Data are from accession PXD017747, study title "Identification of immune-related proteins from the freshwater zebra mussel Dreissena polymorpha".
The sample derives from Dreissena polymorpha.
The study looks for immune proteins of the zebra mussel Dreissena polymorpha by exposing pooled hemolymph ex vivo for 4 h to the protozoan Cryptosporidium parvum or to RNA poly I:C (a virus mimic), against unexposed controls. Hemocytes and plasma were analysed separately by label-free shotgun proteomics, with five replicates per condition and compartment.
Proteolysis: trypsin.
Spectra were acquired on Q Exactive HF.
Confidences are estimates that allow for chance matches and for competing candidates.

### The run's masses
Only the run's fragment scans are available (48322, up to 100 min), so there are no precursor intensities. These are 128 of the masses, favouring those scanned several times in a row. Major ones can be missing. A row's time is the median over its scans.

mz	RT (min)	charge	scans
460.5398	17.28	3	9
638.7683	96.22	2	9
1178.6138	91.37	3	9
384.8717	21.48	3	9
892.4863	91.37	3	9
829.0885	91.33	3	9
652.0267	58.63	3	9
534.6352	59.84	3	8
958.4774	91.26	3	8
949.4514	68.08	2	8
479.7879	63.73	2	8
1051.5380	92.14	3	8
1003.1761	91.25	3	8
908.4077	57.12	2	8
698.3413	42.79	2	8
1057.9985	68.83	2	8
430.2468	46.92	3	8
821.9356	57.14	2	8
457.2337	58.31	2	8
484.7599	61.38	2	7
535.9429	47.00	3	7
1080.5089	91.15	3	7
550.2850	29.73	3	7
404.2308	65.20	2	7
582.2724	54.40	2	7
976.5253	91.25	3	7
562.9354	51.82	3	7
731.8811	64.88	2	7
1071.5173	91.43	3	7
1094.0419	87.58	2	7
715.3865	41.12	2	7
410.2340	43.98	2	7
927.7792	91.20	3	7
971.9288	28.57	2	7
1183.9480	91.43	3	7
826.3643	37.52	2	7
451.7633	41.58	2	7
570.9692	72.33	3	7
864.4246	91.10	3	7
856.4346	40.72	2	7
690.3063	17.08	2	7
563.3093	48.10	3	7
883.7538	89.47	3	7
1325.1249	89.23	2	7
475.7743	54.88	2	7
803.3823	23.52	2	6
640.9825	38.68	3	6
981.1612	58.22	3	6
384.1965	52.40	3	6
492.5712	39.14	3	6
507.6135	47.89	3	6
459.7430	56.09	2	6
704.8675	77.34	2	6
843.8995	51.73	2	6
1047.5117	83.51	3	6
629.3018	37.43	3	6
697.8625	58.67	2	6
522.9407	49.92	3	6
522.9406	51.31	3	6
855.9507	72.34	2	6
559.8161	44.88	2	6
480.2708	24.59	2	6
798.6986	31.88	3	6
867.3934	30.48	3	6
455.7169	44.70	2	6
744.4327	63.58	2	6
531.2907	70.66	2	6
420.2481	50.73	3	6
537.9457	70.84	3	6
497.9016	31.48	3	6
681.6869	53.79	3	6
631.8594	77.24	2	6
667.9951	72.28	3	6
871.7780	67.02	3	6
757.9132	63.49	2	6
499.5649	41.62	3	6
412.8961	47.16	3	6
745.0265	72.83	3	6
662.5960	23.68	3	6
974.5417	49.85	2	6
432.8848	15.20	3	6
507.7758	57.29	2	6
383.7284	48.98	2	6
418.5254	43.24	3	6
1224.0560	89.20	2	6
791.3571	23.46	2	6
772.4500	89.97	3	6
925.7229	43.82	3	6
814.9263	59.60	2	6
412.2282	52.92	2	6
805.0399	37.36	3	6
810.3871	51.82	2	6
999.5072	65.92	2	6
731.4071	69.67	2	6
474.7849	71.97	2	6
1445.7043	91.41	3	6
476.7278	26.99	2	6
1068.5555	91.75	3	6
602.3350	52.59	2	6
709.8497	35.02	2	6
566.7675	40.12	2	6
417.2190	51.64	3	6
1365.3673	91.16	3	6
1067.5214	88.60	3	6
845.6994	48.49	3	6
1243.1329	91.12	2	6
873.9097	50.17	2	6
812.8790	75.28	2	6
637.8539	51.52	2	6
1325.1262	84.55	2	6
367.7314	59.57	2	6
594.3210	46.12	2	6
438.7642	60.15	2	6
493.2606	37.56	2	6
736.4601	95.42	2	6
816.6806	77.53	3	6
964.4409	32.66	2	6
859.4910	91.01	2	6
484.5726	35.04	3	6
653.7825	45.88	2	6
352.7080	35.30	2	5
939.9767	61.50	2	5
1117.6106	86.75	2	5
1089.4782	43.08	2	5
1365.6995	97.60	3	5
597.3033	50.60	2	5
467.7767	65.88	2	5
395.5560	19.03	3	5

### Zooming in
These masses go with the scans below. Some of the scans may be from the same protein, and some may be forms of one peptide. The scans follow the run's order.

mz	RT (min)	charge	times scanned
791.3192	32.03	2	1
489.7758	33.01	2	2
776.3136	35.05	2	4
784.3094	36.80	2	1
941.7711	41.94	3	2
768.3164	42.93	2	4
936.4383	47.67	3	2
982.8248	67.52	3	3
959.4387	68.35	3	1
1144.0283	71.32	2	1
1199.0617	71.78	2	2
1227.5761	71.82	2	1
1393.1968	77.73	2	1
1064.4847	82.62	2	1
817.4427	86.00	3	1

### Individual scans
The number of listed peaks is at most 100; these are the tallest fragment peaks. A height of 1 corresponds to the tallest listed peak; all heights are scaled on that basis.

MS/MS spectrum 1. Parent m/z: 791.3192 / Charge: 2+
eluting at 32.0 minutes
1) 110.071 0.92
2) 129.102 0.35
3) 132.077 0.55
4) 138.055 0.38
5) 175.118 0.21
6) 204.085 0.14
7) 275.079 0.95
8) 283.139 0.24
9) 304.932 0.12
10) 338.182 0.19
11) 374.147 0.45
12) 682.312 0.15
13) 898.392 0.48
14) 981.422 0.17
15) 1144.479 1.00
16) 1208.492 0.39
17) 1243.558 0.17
Possible peptides: not identified

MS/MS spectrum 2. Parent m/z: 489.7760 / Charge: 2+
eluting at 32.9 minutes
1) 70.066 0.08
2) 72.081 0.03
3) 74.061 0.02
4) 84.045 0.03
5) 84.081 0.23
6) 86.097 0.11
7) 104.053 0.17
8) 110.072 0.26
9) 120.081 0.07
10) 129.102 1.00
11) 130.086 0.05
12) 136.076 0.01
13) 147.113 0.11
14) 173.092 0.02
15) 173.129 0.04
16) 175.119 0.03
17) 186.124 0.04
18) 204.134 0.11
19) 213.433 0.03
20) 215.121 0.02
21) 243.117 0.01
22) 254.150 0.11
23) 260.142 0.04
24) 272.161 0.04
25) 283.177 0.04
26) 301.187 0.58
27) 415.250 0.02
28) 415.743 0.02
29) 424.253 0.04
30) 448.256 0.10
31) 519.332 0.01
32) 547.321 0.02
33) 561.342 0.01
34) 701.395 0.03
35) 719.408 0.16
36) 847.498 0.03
Possible peptides:
1) MKGTIFPGK: almost certain, 99%
From: C-type lectin domain-containing protein (DPMN_099169, A0A9D4LF39)
Fragment ions: 70.066 (immonium P), 74.061 (immonium T), 84.081 (immonium K-NH3), 86.097 (immonium L/I), 104.053 (immonium M), 120.081 (immonium F), 129.102 (y1-H2O), 130.086 (y1-NH3), 147.113 (y1), 186.124 (y2-H2O), 204.134 (y2), 243.117 (b2-NH3), 254.150 (internal GTI-H2O), 260.142 (b2), 272.161 (internal GTI), 283.177 (y3-H2O), 301.187 (y3), 415.250 (y8-H2O²⁺), 415.743 (y8-NH3²⁺), 424.253 (y8²⁺), 448.256 (y4), 561.342 (y5), 701.395 (y7-H2O), 719.408 (y7), 847.498 (y8)

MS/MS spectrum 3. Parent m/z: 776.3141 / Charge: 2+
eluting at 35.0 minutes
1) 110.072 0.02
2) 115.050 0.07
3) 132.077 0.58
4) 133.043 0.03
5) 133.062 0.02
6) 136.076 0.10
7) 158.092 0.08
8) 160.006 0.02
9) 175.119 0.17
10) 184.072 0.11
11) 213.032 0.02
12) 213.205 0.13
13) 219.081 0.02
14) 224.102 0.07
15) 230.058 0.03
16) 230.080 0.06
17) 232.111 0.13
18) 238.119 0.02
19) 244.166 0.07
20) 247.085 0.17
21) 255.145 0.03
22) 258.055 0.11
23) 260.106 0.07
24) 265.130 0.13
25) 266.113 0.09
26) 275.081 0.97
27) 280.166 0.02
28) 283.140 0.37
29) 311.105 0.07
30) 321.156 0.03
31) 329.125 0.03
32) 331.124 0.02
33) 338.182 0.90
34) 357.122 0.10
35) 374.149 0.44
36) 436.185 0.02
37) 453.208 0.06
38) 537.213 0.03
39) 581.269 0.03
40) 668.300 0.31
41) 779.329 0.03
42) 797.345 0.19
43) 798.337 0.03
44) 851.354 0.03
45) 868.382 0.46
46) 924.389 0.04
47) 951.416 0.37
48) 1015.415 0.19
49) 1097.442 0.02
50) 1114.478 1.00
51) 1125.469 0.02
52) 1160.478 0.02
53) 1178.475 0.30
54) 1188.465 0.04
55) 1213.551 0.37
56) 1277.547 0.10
Possible peptides:
1) NC[Carbamidomethyl]VYM[Oxidation]AESQDYR: almost certain, 99%
From: a variant or close relative of C-type lectin domain-containing protein (DPMN_099169, A0A9D4LF39)
Fragment ions: 133.043 (immonium C(cam)), 136.076 (immonium Y), 158.092 (y1-NH3), 175.119 (y1), 219.081 (internal M[Oxidation]A), 232.111 (internal C[Carbamidomethyl]V-CO), 247.085 (a2), 258.055 (b2-NH3), 260.106 (internal C[Carbamidomethyl]V), 275.081 (b2), 311.105 (internal YM[Oxidation]), 321.156 (y2-NH3), 331.124 (internal SQD), 338.182 (y2), 357.122 (b3-NH3), 374.149 (b3), 436.185 (y3-NH3), 453.208 (y3), 537.213 (b4), 581.269 (y4), 668.300 (y5), 779.329 (y6-H2O), 797.345 (y6), 851.354 (y7-NH3), 868.382 (y7), 951.416 (y8-CH4SO), 1015.415 (y8), 1114.478 (y9-CH4SO), 1160.478 (y9-H2O), 1178.475 (y9), 1213.551 (y10-CH4SO), 1277.547 (y10)

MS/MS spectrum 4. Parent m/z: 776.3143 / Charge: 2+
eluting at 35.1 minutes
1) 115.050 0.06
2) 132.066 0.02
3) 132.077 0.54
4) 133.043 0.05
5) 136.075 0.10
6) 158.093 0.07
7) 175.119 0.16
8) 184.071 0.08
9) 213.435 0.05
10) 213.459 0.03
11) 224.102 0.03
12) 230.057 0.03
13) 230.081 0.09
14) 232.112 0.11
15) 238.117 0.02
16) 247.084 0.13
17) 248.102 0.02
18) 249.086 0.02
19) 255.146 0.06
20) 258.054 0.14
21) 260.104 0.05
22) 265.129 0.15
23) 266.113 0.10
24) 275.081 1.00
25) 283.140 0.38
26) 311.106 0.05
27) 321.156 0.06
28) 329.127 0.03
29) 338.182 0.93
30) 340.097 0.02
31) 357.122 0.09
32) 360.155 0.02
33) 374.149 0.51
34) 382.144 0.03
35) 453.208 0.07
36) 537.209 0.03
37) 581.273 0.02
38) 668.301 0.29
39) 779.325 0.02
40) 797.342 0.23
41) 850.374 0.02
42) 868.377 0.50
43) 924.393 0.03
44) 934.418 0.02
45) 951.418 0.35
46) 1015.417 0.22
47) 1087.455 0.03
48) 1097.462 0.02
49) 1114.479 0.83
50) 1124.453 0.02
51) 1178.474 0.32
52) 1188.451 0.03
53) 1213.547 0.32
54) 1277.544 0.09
Same precursor as scan 3 and at about the same time. Recurring here: scan 3's y3, y4, y5, y6, y7, y8, y9 and y10.
Possible peptides:
1) NC[Carbamidomethyl]VYM[Oxidation]AESQDYR: almost certain, 99%
From: a variant or close relative of C-type lectin domain-containing protein (DPMN_099169, A0A9D4LF39)
Fragment ions: 133.043 (immonium C(cam)), 136.075 (immonium Y), 158.093 (y1-NH3), 175.119 (y1), 232.112 (internal C[Carbamidomethyl]V-CO), 247.084 (a2), 258.054 (b2-NH3), 260.104 (internal C[Carbamidomethyl]V), 275.081 (b2), 311.106 (internal YM[Oxidation]), 321.156 (y2-NH3), 338.182 (y2), 357.122 (b3-NH3), 374.149 (b3), 382.144 (internal YM[Oxidation]A), 453.208 (y3), 537.209 (b4), 581.273 (y4), 668.301 (y5), 779.325 (y6-H2O), 797.342 (y6), 850.374 (y7-H2O), 868.377 (y7), 951.418 (y8-CH4SO), 1015.417 (y8), 1114.479 (y9-CH4SO), 1178.474 (y9), 1213.547 (y10-CH4SO), 1277.544 (y10)

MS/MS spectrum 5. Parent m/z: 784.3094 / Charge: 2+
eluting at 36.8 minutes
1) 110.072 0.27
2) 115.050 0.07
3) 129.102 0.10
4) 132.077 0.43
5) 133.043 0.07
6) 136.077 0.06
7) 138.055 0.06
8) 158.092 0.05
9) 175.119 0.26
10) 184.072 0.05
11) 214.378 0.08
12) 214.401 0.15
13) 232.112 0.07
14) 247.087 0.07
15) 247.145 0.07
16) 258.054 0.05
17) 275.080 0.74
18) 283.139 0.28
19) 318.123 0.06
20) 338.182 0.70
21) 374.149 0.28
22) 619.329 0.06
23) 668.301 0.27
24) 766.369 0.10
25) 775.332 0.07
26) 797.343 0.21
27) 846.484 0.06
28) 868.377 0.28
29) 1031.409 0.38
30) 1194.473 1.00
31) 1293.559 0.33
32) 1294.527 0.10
Possible peptides:
1) NC[Carbamidomethyl]VYM[Oxidation]SESQDYR: almost certain, 99%
From: a variant or close relative of C-type lectin domain-containing protein (DPMN_099169, A0A9D4LF39)
Fragment ions: 133.043 (immonium C(cam)), 136.077 (immonium Y), 158.092 (y1-NH3), 175.119 (y1), 247.087 (a2), 258.054 (b2-NH3), 275.080 (b2), 338.182 (y2), 374.149 (b3), 668.301 (y5), 797.343 (y6), 1031.409 (y8), 1194.473 (y9)

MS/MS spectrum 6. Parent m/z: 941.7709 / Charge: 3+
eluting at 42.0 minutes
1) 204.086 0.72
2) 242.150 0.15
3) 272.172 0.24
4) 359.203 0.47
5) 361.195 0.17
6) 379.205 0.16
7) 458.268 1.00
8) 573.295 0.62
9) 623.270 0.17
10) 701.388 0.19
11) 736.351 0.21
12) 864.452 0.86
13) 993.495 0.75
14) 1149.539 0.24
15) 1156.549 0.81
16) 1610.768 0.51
Possible peptides:
1) IQHGYHQWVNEQM[Oxidation]YEYKDVSPR: almost certain, 99%
From: a variant or close relative of C-type lectin domain-containing protein (DPMN_099169, A0A9D4LF39)
Fragment ions: 242.150 (b2), 272.172 (y2), 359.203 (y3), 361.195 (b3-H2O), 379.205 (b3), 458.268 (y4), 573.295 (y5), 701.388 (y6), 736.351 (b6), 864.452 (y7), 993.495 (y8), 1149.539 (b9), 1156.549 (y9)

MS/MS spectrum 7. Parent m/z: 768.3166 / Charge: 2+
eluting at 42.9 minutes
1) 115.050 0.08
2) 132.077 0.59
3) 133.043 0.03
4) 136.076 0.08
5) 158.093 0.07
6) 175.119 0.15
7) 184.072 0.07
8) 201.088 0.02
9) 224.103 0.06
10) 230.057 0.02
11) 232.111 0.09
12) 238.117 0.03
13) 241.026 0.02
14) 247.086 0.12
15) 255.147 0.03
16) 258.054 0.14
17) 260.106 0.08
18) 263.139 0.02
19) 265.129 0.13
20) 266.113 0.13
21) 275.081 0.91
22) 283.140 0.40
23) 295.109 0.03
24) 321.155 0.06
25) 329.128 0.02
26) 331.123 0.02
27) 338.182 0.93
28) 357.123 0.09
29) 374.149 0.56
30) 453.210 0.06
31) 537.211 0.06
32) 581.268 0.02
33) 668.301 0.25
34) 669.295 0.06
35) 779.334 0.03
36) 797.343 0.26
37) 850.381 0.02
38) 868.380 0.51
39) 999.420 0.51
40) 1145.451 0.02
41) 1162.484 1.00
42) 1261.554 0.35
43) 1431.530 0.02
Against scan 3, the neutral mass is about 16.00 Da lighter. Shared peaks include scan 3's b4, y1, y2, y3, y4, y5, y6 and y7. Shifted by that mass: that scan's y8 to 999.420, y9 to 1162.484, y10 to 1261.554.
Possible peptides:
1) NC[Carbamidomethyl]VYMAESQDYR: almost certain, 99%
From: a variant or close relative of C-type lectin domain-containing protein (DPMN_099169, A0A9D4LF39)
Fragment ions: 133.043 (immonium C(cam)), 136.076 (immonium Y), 158.093 (y1-NH3), 175.119 (y1), 201.088 (internal AE), 232.111 (internal C[Carbamidomethyl]V-CO), 247.086 (a2), 258.054 (b2-NH3), 260.106 (internal C[Carbamidomethyl]V), 263.139 (internal VY), 275.081 (b2), 295.109 (internal YM), 321.155 (y2-NH3), 331.123 (internal SQD), 338.182 (y2), 357.123 (b3-NH3), 374.149 (b3), 453.210 (y3), 537.211 (b4), 581.268 (y4), 668.301 (y5), 779.334 (y6-H2O), 797.343 (y6), 868.380 (y7), 999.420 (y8), 1145.451 (y9-NH3), 1162.484 (y9), 1261.554 (y10)

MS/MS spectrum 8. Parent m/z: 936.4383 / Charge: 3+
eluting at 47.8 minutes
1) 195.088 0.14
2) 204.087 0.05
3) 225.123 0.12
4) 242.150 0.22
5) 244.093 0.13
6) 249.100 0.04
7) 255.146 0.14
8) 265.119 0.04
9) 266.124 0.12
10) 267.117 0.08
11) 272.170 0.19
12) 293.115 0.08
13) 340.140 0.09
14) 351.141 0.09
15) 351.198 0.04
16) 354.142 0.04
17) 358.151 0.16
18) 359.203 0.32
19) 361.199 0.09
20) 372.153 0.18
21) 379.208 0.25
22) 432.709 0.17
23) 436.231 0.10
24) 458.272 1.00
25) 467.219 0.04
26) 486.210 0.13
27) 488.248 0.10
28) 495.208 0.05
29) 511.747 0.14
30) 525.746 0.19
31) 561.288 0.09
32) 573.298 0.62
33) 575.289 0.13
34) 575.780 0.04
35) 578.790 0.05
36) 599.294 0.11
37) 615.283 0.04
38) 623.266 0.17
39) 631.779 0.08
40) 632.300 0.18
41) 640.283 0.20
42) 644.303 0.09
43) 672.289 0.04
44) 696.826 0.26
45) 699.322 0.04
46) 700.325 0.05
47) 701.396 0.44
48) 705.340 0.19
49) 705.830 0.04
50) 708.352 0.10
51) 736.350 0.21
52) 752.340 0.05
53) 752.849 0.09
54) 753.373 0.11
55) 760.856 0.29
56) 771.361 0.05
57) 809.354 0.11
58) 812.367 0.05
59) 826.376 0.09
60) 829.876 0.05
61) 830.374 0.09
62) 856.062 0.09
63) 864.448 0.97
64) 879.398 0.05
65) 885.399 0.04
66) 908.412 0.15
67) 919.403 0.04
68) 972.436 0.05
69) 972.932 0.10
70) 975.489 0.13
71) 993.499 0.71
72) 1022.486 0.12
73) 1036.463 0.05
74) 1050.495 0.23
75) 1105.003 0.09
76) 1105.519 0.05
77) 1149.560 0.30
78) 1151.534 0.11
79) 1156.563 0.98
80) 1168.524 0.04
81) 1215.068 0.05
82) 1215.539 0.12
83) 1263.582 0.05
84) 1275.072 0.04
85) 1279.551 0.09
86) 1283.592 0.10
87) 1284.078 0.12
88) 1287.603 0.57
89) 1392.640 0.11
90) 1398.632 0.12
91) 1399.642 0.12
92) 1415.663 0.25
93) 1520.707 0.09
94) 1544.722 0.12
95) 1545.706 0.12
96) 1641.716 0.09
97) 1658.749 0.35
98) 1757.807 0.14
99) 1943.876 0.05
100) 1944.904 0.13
Relative to scan 6, this peptide measures about 16.00 Da lighter. Recurring here: scan 6's y2, y3, y4, y5, y6, y7, y8 and y9.
Possible peptides:
1) IQHGYHQWVNEQMYEYKDVSPR: almost certain, 99%
From: a variant or close relative of C-type lectin domain-containing protein (DPMN_099169, A0A9D4LF39)
Fragment ions: 195.088 (internal HG), 225.123 (b2-NH3), 242.150 (b2), 244.093 (internal NE), 255.146 (y2-NH3), 265.119 (internal YE-CO), 266.124 (internal QH), 272.170 (y2), 293.115 (internal YE), 351.198 (y6²⁺), 354.142 (internal NEQ-H2O), 358.151 (internal HGY), 359.203 (y3), 361.199 (b3-H2O), 372.153 (internal NEQ), 379.208 (b3), 432.709 (b7²⁺), 436.231 (b4), 458.272 (y4), 486.210 (internal QHGY), 488.248 (y8-H2O²⁺), 495.208 (internal HGYH), 525.746 (b8²⁺), 573.298 (y5), 575.289 (b9²⁺), 578.790 (y9²⁺), 599.294 (b5), 632.300 (b10²⁺), 644.303 (y10²⁺), 696.826 (b11²⁺), 699.322 (y11-H2O²⁺), 701.396 (y6), 736.350 (b6), 752.340 (b12-NH3²⁺), 760.856 (b12²⁺), 826.376 (b13²⁺), 829.876 (y13²⁺), 856.062 (y20³⁺), 864.448 (y7), 879.398 (y14²⁺), 972.436 (b15²⁺), 972.932 (b15²⁺ M+1), 975.489 (y8-H2O), 993.499 (y8), 1036.463 (y16²⁺), 1050.495 (b8), 1105.003 (y17²⁺), 1149.560 (b9), 1156.563 (y9), 1215.068 (y19²⁺), 1263.582 (b10), 1275.072 (y20-NH3²⁺), 1283.592 (y20²⁺), 1287.603 (y10), 1392.640 (b11), 1398.632 (y11-NH3), 1399.642 (y11-NH3 M+1), 1415.663 (y11), 1520.707 (b12), 1544.722 (y12), 1641.716 (y13-NH3), 1658.749 (y13), 1757.807 (y14), 1943.876 (b15)

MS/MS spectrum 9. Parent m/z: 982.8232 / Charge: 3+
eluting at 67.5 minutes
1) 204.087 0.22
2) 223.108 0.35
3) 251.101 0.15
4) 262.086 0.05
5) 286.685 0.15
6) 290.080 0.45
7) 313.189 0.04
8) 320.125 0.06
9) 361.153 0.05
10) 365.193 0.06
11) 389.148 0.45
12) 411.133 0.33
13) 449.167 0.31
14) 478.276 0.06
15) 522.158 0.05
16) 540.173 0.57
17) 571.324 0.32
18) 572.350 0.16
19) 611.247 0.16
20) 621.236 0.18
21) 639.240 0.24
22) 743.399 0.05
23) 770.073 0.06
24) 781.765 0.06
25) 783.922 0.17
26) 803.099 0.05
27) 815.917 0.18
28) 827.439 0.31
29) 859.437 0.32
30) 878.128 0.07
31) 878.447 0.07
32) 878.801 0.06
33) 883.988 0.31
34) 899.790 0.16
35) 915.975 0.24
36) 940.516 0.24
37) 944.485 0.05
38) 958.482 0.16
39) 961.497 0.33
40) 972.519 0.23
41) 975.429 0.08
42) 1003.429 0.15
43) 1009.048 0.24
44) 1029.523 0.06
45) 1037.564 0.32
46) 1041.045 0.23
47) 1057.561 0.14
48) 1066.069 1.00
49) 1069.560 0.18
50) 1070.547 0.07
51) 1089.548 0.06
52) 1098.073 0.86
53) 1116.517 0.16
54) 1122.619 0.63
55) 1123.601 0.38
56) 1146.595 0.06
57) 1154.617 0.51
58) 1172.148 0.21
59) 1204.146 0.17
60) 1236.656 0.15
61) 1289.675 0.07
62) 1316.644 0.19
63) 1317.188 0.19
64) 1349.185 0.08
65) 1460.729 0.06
Possible peptides:
1) SYC[Carbamidomethyl]EVLGGHLLSPVSQSM[Oxidation]AAAAEGALRR: highly likely, 90%
From: a variant or close relative of C-type lectin domain-containing protein (DPMN_099169, A0A9D4LF39)
Fragment ions: 223.108 (a2), 251.101 (b2), 286.685 (y5²⁺), 361.153 (internal M[Oxidation]AAA), 365.193 (internal LGGH), 389.148 (internal C[Carbamidomethyl]EV), 411.133 (b3), 522.158 (b4-H2O), 540.173 (b4), 611.247 (a5), 621.236 (b5-H2O), 639.240 (b5), 783.922 (y16-CH4SO²⁺), 815.917 (y16²⁺), 827.439 (y17-CH4SO²⁺), 859.437 (y17²⁺), 915.975 (y18²⁺), 940.516 (y19-CH4SO²⁺), 972.519 (y19²⁺), 975.429 (a9), 1003.429 (b9), 1009.048 (y20-CH4SO²⁺), 1037.564 (y21-CH4SO²⁺), 1041.045 (y20²⁺), 1066.069 (y22-CH4SO²⁺), 1069.560 (y21²⁺), 1089.548 (y22-NH3²⁺), 1098.073 (y22²⁺), 1116.517 (b10), 1122.619 (y23-CH4SO²⁺), 1154.617 (y23²⁺), 1172.148 (y24-CH4SO²⁺), 1204.146 (y24²⁺), 1316.644 (b12)

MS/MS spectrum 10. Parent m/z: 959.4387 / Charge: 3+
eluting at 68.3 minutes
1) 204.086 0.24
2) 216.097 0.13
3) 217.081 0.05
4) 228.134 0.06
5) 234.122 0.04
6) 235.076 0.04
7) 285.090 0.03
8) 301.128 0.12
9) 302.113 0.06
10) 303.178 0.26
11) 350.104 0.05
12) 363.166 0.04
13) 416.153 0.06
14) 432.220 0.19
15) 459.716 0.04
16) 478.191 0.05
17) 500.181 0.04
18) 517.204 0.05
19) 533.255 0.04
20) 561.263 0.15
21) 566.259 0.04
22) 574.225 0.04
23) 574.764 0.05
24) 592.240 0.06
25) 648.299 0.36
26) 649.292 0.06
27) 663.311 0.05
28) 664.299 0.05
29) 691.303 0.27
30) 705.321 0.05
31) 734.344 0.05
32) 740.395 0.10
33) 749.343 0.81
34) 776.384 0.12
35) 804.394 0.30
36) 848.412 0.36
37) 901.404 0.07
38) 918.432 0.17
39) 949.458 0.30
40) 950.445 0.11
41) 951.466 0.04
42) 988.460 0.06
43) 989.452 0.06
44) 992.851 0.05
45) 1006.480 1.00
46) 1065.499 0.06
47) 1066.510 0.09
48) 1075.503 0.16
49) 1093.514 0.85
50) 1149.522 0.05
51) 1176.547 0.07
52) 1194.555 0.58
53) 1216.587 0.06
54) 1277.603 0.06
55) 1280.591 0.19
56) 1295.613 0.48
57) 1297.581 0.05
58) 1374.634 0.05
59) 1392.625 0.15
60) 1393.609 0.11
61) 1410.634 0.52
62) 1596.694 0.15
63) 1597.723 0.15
Possible peptides:
1) M[Oxidation]SDKKALNFTNWDN[Deamidated]TSGTVTSEEGAR: less likely, 35%
2) M[Oxidation]SDKKALNFTN[Deamidated]WDNTSGTVTSEEGAR: less likely, 25%
3) M[Oxidation]SDKKALN[Deamidated]FTNWDNTSGTVTSEEGAR: less likely, 25%
From: a variant or close relative of C-type lectin domain-containing protein (DPMN_099169, A0A9D4LF39)
Fragment ions for the leading candidate: 216.097 (internal TN), 217.081 (internal N[Deamidated]T), 228.134 (internal LN), 235.076 (b2), 301.128 (internal NW), 302.113 (internal WD), 303.178 (y3), 350.104 (b3), 363.166 (internal NFT), 432.220 (y4), 478.191 (b4), 517.204 (internal TNWD), 561.263 (y5), 648.299 (y6), 749.343 (y7), 848.412 (y8), 949.458 (y9), 989.452 (y10-NH3), 1006.480 (y10), 1075.503 (y11-H2O), 1093.514 (y11), 1149.522 (b21-H2O²⁺), 1176.547 (y12-H2O), 1194.555 (y12)

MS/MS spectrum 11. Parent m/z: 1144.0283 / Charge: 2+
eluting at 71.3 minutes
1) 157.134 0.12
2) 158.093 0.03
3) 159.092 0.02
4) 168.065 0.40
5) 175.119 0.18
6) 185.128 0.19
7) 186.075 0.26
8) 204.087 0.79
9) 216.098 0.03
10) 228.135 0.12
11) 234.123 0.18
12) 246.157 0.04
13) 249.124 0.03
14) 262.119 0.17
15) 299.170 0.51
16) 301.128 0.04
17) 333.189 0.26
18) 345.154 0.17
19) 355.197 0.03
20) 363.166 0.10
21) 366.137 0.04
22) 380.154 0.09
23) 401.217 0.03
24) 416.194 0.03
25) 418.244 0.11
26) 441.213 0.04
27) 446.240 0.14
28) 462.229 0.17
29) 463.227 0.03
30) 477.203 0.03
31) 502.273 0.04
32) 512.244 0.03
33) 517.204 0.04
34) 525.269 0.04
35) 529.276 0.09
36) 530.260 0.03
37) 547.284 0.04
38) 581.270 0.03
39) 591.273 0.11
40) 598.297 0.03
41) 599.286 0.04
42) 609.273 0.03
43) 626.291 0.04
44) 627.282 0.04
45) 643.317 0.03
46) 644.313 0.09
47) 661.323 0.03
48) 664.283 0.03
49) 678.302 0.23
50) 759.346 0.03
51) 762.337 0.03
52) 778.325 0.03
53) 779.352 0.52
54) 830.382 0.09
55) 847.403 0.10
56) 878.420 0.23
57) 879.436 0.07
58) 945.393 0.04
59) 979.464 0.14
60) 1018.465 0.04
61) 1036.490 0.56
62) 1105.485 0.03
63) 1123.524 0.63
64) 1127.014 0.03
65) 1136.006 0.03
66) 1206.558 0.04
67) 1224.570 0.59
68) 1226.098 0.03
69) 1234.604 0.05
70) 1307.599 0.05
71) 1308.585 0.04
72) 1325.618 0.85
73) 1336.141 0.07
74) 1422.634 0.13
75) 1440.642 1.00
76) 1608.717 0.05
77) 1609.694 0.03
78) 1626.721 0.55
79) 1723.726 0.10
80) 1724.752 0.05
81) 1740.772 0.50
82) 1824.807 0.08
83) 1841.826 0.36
Possible peptides:
1) ALNFTNWDTTSGTVTSEESAR: almost certain, 99%
From: a variant or close relative of C-type lectin domain-containing protein (DPMN_099169, A0A9D4LF39)
Fragment ions: 157.134 (a2), 158.093 (y1-NH3), 159.092 (immonium W), 175.119 (y1), 185.128 (b2), 216.098 (internal TN), 228.135 (internal LN), 234.123 (internal NF-CO), 246.157 (y2), 249.124 (internal FT), 262.119 (internal NF), 299.170 (b3), 301.128 (internal NW), 333.189 (y3), 345.154 (internal NFT-H2O), 363.166 (internal NFT), 418.244 (a4), 446.240 (b4), 462.229 (y4), 517.204 (internal TNWD), 529.276 (b5-H2O), 530.260 (b5-NH3), 547.284 (b5), 591.273 (y5), 643.317 (b6-H2O), 661.323 (b6), 678.302 (y6), 779.352 (y7), 830.382 (b7-NH3), 847.403 (b7), 878.420 (y8), 979.464 (y9), 1036.490 (y10), 1123.524 (y11), 1206.558 (y12-H2O), 1224.570 (y12), 1307.599 (y13-H2O), 1308.585 (b12), 1325.618 (y13), 1422.634 (y14-H2O), 1440.642 (y14), 1608.717 (y15-H2O), 1609.694 (y15-NH3), 1626.721 (y15), 1723.726 (y16-NH3), 1740.772 (y16), 1824.807 (y17-NH3), 1841.826 (y17)

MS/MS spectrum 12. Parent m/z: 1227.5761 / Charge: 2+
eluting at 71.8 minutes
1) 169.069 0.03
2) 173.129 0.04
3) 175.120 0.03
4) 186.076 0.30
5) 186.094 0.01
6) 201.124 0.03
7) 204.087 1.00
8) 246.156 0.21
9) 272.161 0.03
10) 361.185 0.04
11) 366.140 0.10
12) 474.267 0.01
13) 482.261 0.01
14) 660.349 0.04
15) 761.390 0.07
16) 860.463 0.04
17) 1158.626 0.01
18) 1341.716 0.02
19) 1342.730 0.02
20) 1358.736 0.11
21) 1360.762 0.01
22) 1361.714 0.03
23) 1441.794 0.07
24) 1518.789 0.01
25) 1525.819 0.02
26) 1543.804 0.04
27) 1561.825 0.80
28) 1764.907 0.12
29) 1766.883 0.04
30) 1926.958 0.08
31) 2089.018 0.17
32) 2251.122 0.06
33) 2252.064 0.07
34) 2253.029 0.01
Possible peptides:
1) TVALN[Glycan:HexNAc3Hex3]VTWIDAR: highly likely, 90%
From: C-type lectin domain-containing protein (DPMN_099169, A0A9D4LF39)
Fragment ions: 173.129 (a2), 175.120 (y1), 186.076 (HexNAc-H2O), 201.124 (b2), 204.087 (HexNAc), 246.156 (y2), 272.161 (b3), 361.185 (y3), 366.140 (HexHexNAc), 474.267 (y4), 482.261 (b5-NH3), 660.349 (y5), 761.390 (y6), 860.463 (y7), 1158.626 (y10), 1358.736 (Y0), 1561.825 (Y1), 1764.907 (Y2), 1926.958 (Y3), 2089.018 (Y4)

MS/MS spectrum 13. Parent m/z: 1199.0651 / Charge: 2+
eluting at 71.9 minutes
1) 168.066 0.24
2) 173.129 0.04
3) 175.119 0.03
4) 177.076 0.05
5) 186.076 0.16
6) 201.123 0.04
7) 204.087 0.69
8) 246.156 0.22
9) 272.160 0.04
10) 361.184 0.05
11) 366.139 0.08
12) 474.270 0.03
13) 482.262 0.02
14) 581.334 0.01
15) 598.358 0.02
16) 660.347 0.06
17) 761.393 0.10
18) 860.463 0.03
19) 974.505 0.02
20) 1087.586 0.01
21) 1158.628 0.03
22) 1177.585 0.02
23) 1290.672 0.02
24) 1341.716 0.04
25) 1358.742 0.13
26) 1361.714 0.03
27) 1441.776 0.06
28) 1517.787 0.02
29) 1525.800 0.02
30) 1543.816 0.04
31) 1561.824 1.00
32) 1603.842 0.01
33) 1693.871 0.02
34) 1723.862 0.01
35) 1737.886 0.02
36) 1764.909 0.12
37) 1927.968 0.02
Possible peptides:
1) TVALNVTWIDAR with an N-glycan of about 1038 Da, composition not settled: highly likely, 90%
From: C-type lectin domain-containing protein (DPMN_099169, A0A9D4LF39)
Fragment ions: 168.066 (HexNAc-2H2O), 173.129 (a2), 175.119 (y1), 186.076 (HexNAc-H2O), 201.123 (b2), 204.087 (HexNAc), 246.156 (y2), 272.160 (b3), 361.184 (y3), 366.139 (HexHexNAc), 474.270 (y4), 482.262 (b5-NH3), 581.334 (b6-NH3), 598.358 (b6), 660.347 (y5), 761.393 (y6), 860.463 (y7), 974.505 (y8), 1087.586 (y9), 1158.628 (y10), 1358.742 (Y0), 1561.824 (Y1), 1764.909 (Y2)

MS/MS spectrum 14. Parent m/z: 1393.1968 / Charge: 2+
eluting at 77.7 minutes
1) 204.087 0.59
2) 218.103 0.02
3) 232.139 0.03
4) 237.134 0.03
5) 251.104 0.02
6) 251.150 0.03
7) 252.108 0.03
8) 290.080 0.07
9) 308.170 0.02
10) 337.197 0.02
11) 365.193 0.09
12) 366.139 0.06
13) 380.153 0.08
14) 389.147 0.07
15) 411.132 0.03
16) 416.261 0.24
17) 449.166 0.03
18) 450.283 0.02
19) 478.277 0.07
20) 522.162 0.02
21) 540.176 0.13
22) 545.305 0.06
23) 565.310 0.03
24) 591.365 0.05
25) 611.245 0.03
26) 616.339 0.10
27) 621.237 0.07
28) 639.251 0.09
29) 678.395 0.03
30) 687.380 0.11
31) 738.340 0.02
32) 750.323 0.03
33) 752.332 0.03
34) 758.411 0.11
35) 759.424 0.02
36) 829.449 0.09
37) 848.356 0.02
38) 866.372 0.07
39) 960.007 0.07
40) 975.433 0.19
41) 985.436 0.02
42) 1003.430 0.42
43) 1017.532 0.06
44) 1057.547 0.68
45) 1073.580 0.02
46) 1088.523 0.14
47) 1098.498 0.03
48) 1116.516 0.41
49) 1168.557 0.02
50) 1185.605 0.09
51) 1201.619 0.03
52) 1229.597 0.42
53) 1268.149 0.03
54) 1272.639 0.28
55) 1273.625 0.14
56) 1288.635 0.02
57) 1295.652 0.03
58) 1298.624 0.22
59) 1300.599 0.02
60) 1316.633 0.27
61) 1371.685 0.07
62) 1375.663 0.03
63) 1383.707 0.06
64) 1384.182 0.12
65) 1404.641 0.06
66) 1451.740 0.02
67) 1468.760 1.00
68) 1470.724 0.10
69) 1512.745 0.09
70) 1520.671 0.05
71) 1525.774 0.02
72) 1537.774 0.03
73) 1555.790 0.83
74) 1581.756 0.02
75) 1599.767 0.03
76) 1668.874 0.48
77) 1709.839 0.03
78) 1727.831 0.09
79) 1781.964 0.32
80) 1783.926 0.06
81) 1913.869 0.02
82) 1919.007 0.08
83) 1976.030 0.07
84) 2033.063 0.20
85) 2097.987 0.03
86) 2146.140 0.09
Possible peptides:
1) AYC[Carbamidomethyl]EVLGGH[Oxidation]LLSPVSHSMAAAAEGALR with an M+2 precursor: more likely than not, 65%
From: C-type lectin domain-containing protein (DPMN_099169, A0A9D4LF39), if the peptide is right
Fragment ions: 389.147 (internal C[Carbamidomethyl]EV), 416.261 (y4), 545.305 (y5), 616.339 (y6), 687.380 (y7), 758.411 (y8), 829.449 (y9), 975.433 (a9), 985.436 (b9-H2O), 1003.430 (b9), 1088.523 (a10), 1098.498 (b10-H2O), 1116.516 (b10), 1229.597 (b11), 1288.635 (a12), 1298.624 (b12-H2O), 1316.633 (b12), 1512.745 (b14), 1581.756 (b15-H2O), 1599.767 (b15)

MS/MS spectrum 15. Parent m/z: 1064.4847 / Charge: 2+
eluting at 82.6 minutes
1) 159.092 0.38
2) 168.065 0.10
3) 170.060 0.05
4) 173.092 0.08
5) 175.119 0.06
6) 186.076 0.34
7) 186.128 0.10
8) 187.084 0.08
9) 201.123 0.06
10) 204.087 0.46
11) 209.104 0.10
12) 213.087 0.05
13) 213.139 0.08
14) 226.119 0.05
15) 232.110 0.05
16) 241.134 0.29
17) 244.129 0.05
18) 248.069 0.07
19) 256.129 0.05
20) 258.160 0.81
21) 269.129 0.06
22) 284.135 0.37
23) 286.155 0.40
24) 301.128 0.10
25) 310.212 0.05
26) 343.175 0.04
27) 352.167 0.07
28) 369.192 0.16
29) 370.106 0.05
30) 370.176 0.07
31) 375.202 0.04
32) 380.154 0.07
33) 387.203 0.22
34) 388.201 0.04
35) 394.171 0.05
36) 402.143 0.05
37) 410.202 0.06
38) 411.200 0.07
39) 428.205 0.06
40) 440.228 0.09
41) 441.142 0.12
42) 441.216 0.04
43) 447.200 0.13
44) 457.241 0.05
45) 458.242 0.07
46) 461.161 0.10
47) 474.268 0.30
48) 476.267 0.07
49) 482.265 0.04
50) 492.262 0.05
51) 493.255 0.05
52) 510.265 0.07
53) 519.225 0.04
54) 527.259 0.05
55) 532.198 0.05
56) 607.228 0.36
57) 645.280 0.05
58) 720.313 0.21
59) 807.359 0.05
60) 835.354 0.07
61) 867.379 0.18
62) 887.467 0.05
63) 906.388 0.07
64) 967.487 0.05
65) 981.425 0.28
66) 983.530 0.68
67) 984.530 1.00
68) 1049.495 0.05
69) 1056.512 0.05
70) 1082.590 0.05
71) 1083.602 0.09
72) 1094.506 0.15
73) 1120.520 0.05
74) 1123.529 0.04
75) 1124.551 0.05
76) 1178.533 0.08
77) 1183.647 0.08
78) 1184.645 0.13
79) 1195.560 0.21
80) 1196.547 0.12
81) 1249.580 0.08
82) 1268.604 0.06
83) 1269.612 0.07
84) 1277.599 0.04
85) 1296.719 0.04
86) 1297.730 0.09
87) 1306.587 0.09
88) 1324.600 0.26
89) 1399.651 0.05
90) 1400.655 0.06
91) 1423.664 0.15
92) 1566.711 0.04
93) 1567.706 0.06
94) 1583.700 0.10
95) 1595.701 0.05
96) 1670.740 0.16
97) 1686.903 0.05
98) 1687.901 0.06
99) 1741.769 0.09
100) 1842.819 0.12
Possible peptides:
1) WVTASC[Carbamidomethyl]VETLNFLC[Carbamidomethyl]YHAG: almost certain, 99%
From: a variant or close relative of C-type lectin domain-containing protein (DPMN_099169, A0A9D4LF39)
Fragment ions: 159.092 (immonium W), 173.092 (internal TA), 201.123 (internal VT), 209.104 (internal HA), 248.069 (internal SC[Carbamidomethyl]), 258.160 (a2), 284.135 (y3), 286.155 (b2), 301.128 (internal YH), 369.192 (b3-H2O), 375.202 (internal LNF), 387.203 (b3), 440.228 (b4-H2O), 447.200 (y4), 458.242 (b4), 461.161 (internal C[Carbamidomethyl]YH), 527.259 (b5-H2O), 532.198 (internal C[Carbamidomethyl]YHA), 607.228 (y5), 720.313 (y6), 867.379 (y7), 981.425 (y8), 1094.506 (y9), 1178.533 (y10-NH3), 1195.560 (y10), 1306.587 (y11-H2O), 1324.600 (y11), 1423.664 (y12), 1583.700 (y13), 1670.740 (y14), 1741.769 (y15), 1842.819 (y16)

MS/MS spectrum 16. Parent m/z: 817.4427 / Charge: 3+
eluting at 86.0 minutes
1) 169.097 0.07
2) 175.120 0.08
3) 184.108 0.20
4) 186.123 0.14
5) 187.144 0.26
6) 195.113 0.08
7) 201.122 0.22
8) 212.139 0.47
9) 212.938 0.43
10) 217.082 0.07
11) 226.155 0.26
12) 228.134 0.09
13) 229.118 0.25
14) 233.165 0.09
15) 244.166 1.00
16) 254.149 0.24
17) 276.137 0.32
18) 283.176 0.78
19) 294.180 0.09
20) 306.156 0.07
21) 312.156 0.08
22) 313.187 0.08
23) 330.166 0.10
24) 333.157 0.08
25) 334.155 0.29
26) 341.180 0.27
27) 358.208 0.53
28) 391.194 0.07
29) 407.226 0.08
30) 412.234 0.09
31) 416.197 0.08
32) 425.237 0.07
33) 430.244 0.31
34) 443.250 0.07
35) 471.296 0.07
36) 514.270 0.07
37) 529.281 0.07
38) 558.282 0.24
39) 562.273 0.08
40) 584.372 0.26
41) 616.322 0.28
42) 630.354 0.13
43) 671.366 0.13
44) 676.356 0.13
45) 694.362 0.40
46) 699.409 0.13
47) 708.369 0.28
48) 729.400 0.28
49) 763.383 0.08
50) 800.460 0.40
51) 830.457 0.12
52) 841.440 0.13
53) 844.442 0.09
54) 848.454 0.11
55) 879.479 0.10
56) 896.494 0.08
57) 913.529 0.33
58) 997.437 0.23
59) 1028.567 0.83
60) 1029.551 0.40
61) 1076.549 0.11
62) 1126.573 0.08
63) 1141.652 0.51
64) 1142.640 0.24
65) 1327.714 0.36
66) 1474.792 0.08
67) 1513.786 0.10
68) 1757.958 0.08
Possible peptides:
1) M[Oxidation]KGTIFPGKFWLDITDLLNPK: about even, 50%
2) M[Oxidation]KGTIFPGKFWIDITDLLNPK: about even, 50%
From: C-type lectin domain-containing protein (DPMN_099169, A0A9D4LF39)
Fragment ions for the leading candidate: 186.123 (internal KG), 201.122 (internal LD-CO), 212.139 (b2-CH4SO), 217.082 (internal TD), 226.155 (y2-H2O), 228.134 (internal LN), 229.118 (internal LD), 244.166 (y2), 276.137 (b2), 283.176 (internal PGK), 312.156 (internal DIT-H2O), 330.166 (internal DIT), 333.157 (b3), 334.155 (internal FW), 341.180 (y3-NH3), 358.208 (y3), 416.197 (b4-H2O), 430.244 (internal FPGK), 443.250 (internal LDIT), 471.296 (y4), 529.281 (b5-H2O), 584.372 (y5), 616.322 (internal PGKFW), 676.356 (b6-H2O), 694.362 (b6), 699.409 (y6), 729.400 (y12-NH3²⁺), 800.460 (y7), 830.457 (y14²⁺), 896.494 (y8-NH3), 913.529 (y8), 1028.567 (y9), 1141.652 (y10), 1327.714 (y11), 1474.792 (y12)

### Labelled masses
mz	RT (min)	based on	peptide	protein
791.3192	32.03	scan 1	unknown	-
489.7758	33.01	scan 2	MKGTIFPGK	C-type lectin domain-containing protein (A0A9D4LF39)
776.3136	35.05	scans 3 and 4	NC[Carbamidomethyl]VYM[Oxidation]AESQDYR	a variant or close relative of C-type lectin domain-containing protein (A0A9D4LF39)
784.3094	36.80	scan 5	NC[Carbamidomethyl]VYM[Oxidation]SESQDYR	a variant or close relative of C-type lectin domain-containing protein (A0A9D4LF39)
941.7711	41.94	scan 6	IQHGYHQWVNEQM[Oxidation]YEYKDVSPR	a variant or close relative of C-type lectin domain-containing protein (A0A9D4LF39)
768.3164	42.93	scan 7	NC[Carbamidomethyl]VYMAESQDYR	a variant or close relative of C-type lectin domain-containing protein (A0A9D4LF39)
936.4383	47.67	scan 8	IQHGYHQWVNEQMYEYKDVSPR	a variant or close relative of C-type lectin domain-containing protein (A0A9D4LF39)
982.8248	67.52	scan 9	SYC[Carbamidomethyl]EVLGGHLLSPVSQSM[Oxidation]AAAAEGALRR	a variant or close relative of C-type lectin domain-containing protein (A0A9D4LF39)
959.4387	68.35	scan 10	M[Oxidation]SDKKALNFTNWDN[Deamidated]TSGTVTSEEGAR (uncertain)	a variant or close relative of C-type lectin domain-containing protein (A0A9D4LF39)
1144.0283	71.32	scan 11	ALNFTNWDTTSGTVTSEESAR	a variant or close relative of C-type lectin domain-containing protein (A0A9D4LF39)
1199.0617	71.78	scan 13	TVALNVTWIDAR with an N-glycan of about 1038 Da, composition not settled	C-type lectin domain-containing protein (A0A9D4LF39)
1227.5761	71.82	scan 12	TVALN[Glycan:HexNAc3Hex3]VTWIDAR	C-type lectin domain-containing protein (A0A9D4LF39)
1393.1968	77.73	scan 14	AYC[Carbamidomethyl]EVLGGH[Oxidation]LLSPVSHSMAAAAEGALR with an M+2 precursor (uncertain)	C-type lectin domain-containing protein (A0A9D4LF39), if the peptide is right
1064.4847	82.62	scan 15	WVTASC[Carbamidomethyl]VETLNFLC[Carbamidomethyl]YHAG	a variant or close relative of C-type lectin domain-containing protein (A0A9D4LF39)
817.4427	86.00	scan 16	M[Oxidation]KGTIFPGKFWLDITDLLNPK (I or L uncertain)	C-type lectin domain-containing protein (A0A9D4LF39)

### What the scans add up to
- Scans 2, 3, 4, 5, 6, 7, 8, 9, 10, 11, 12, 13, 15 and 16: 10 peptides of C-type lectin domain-containing protein (DPMN_099169, A0A9D4LF39) or of its close relatives. Scan 14 may belong here too.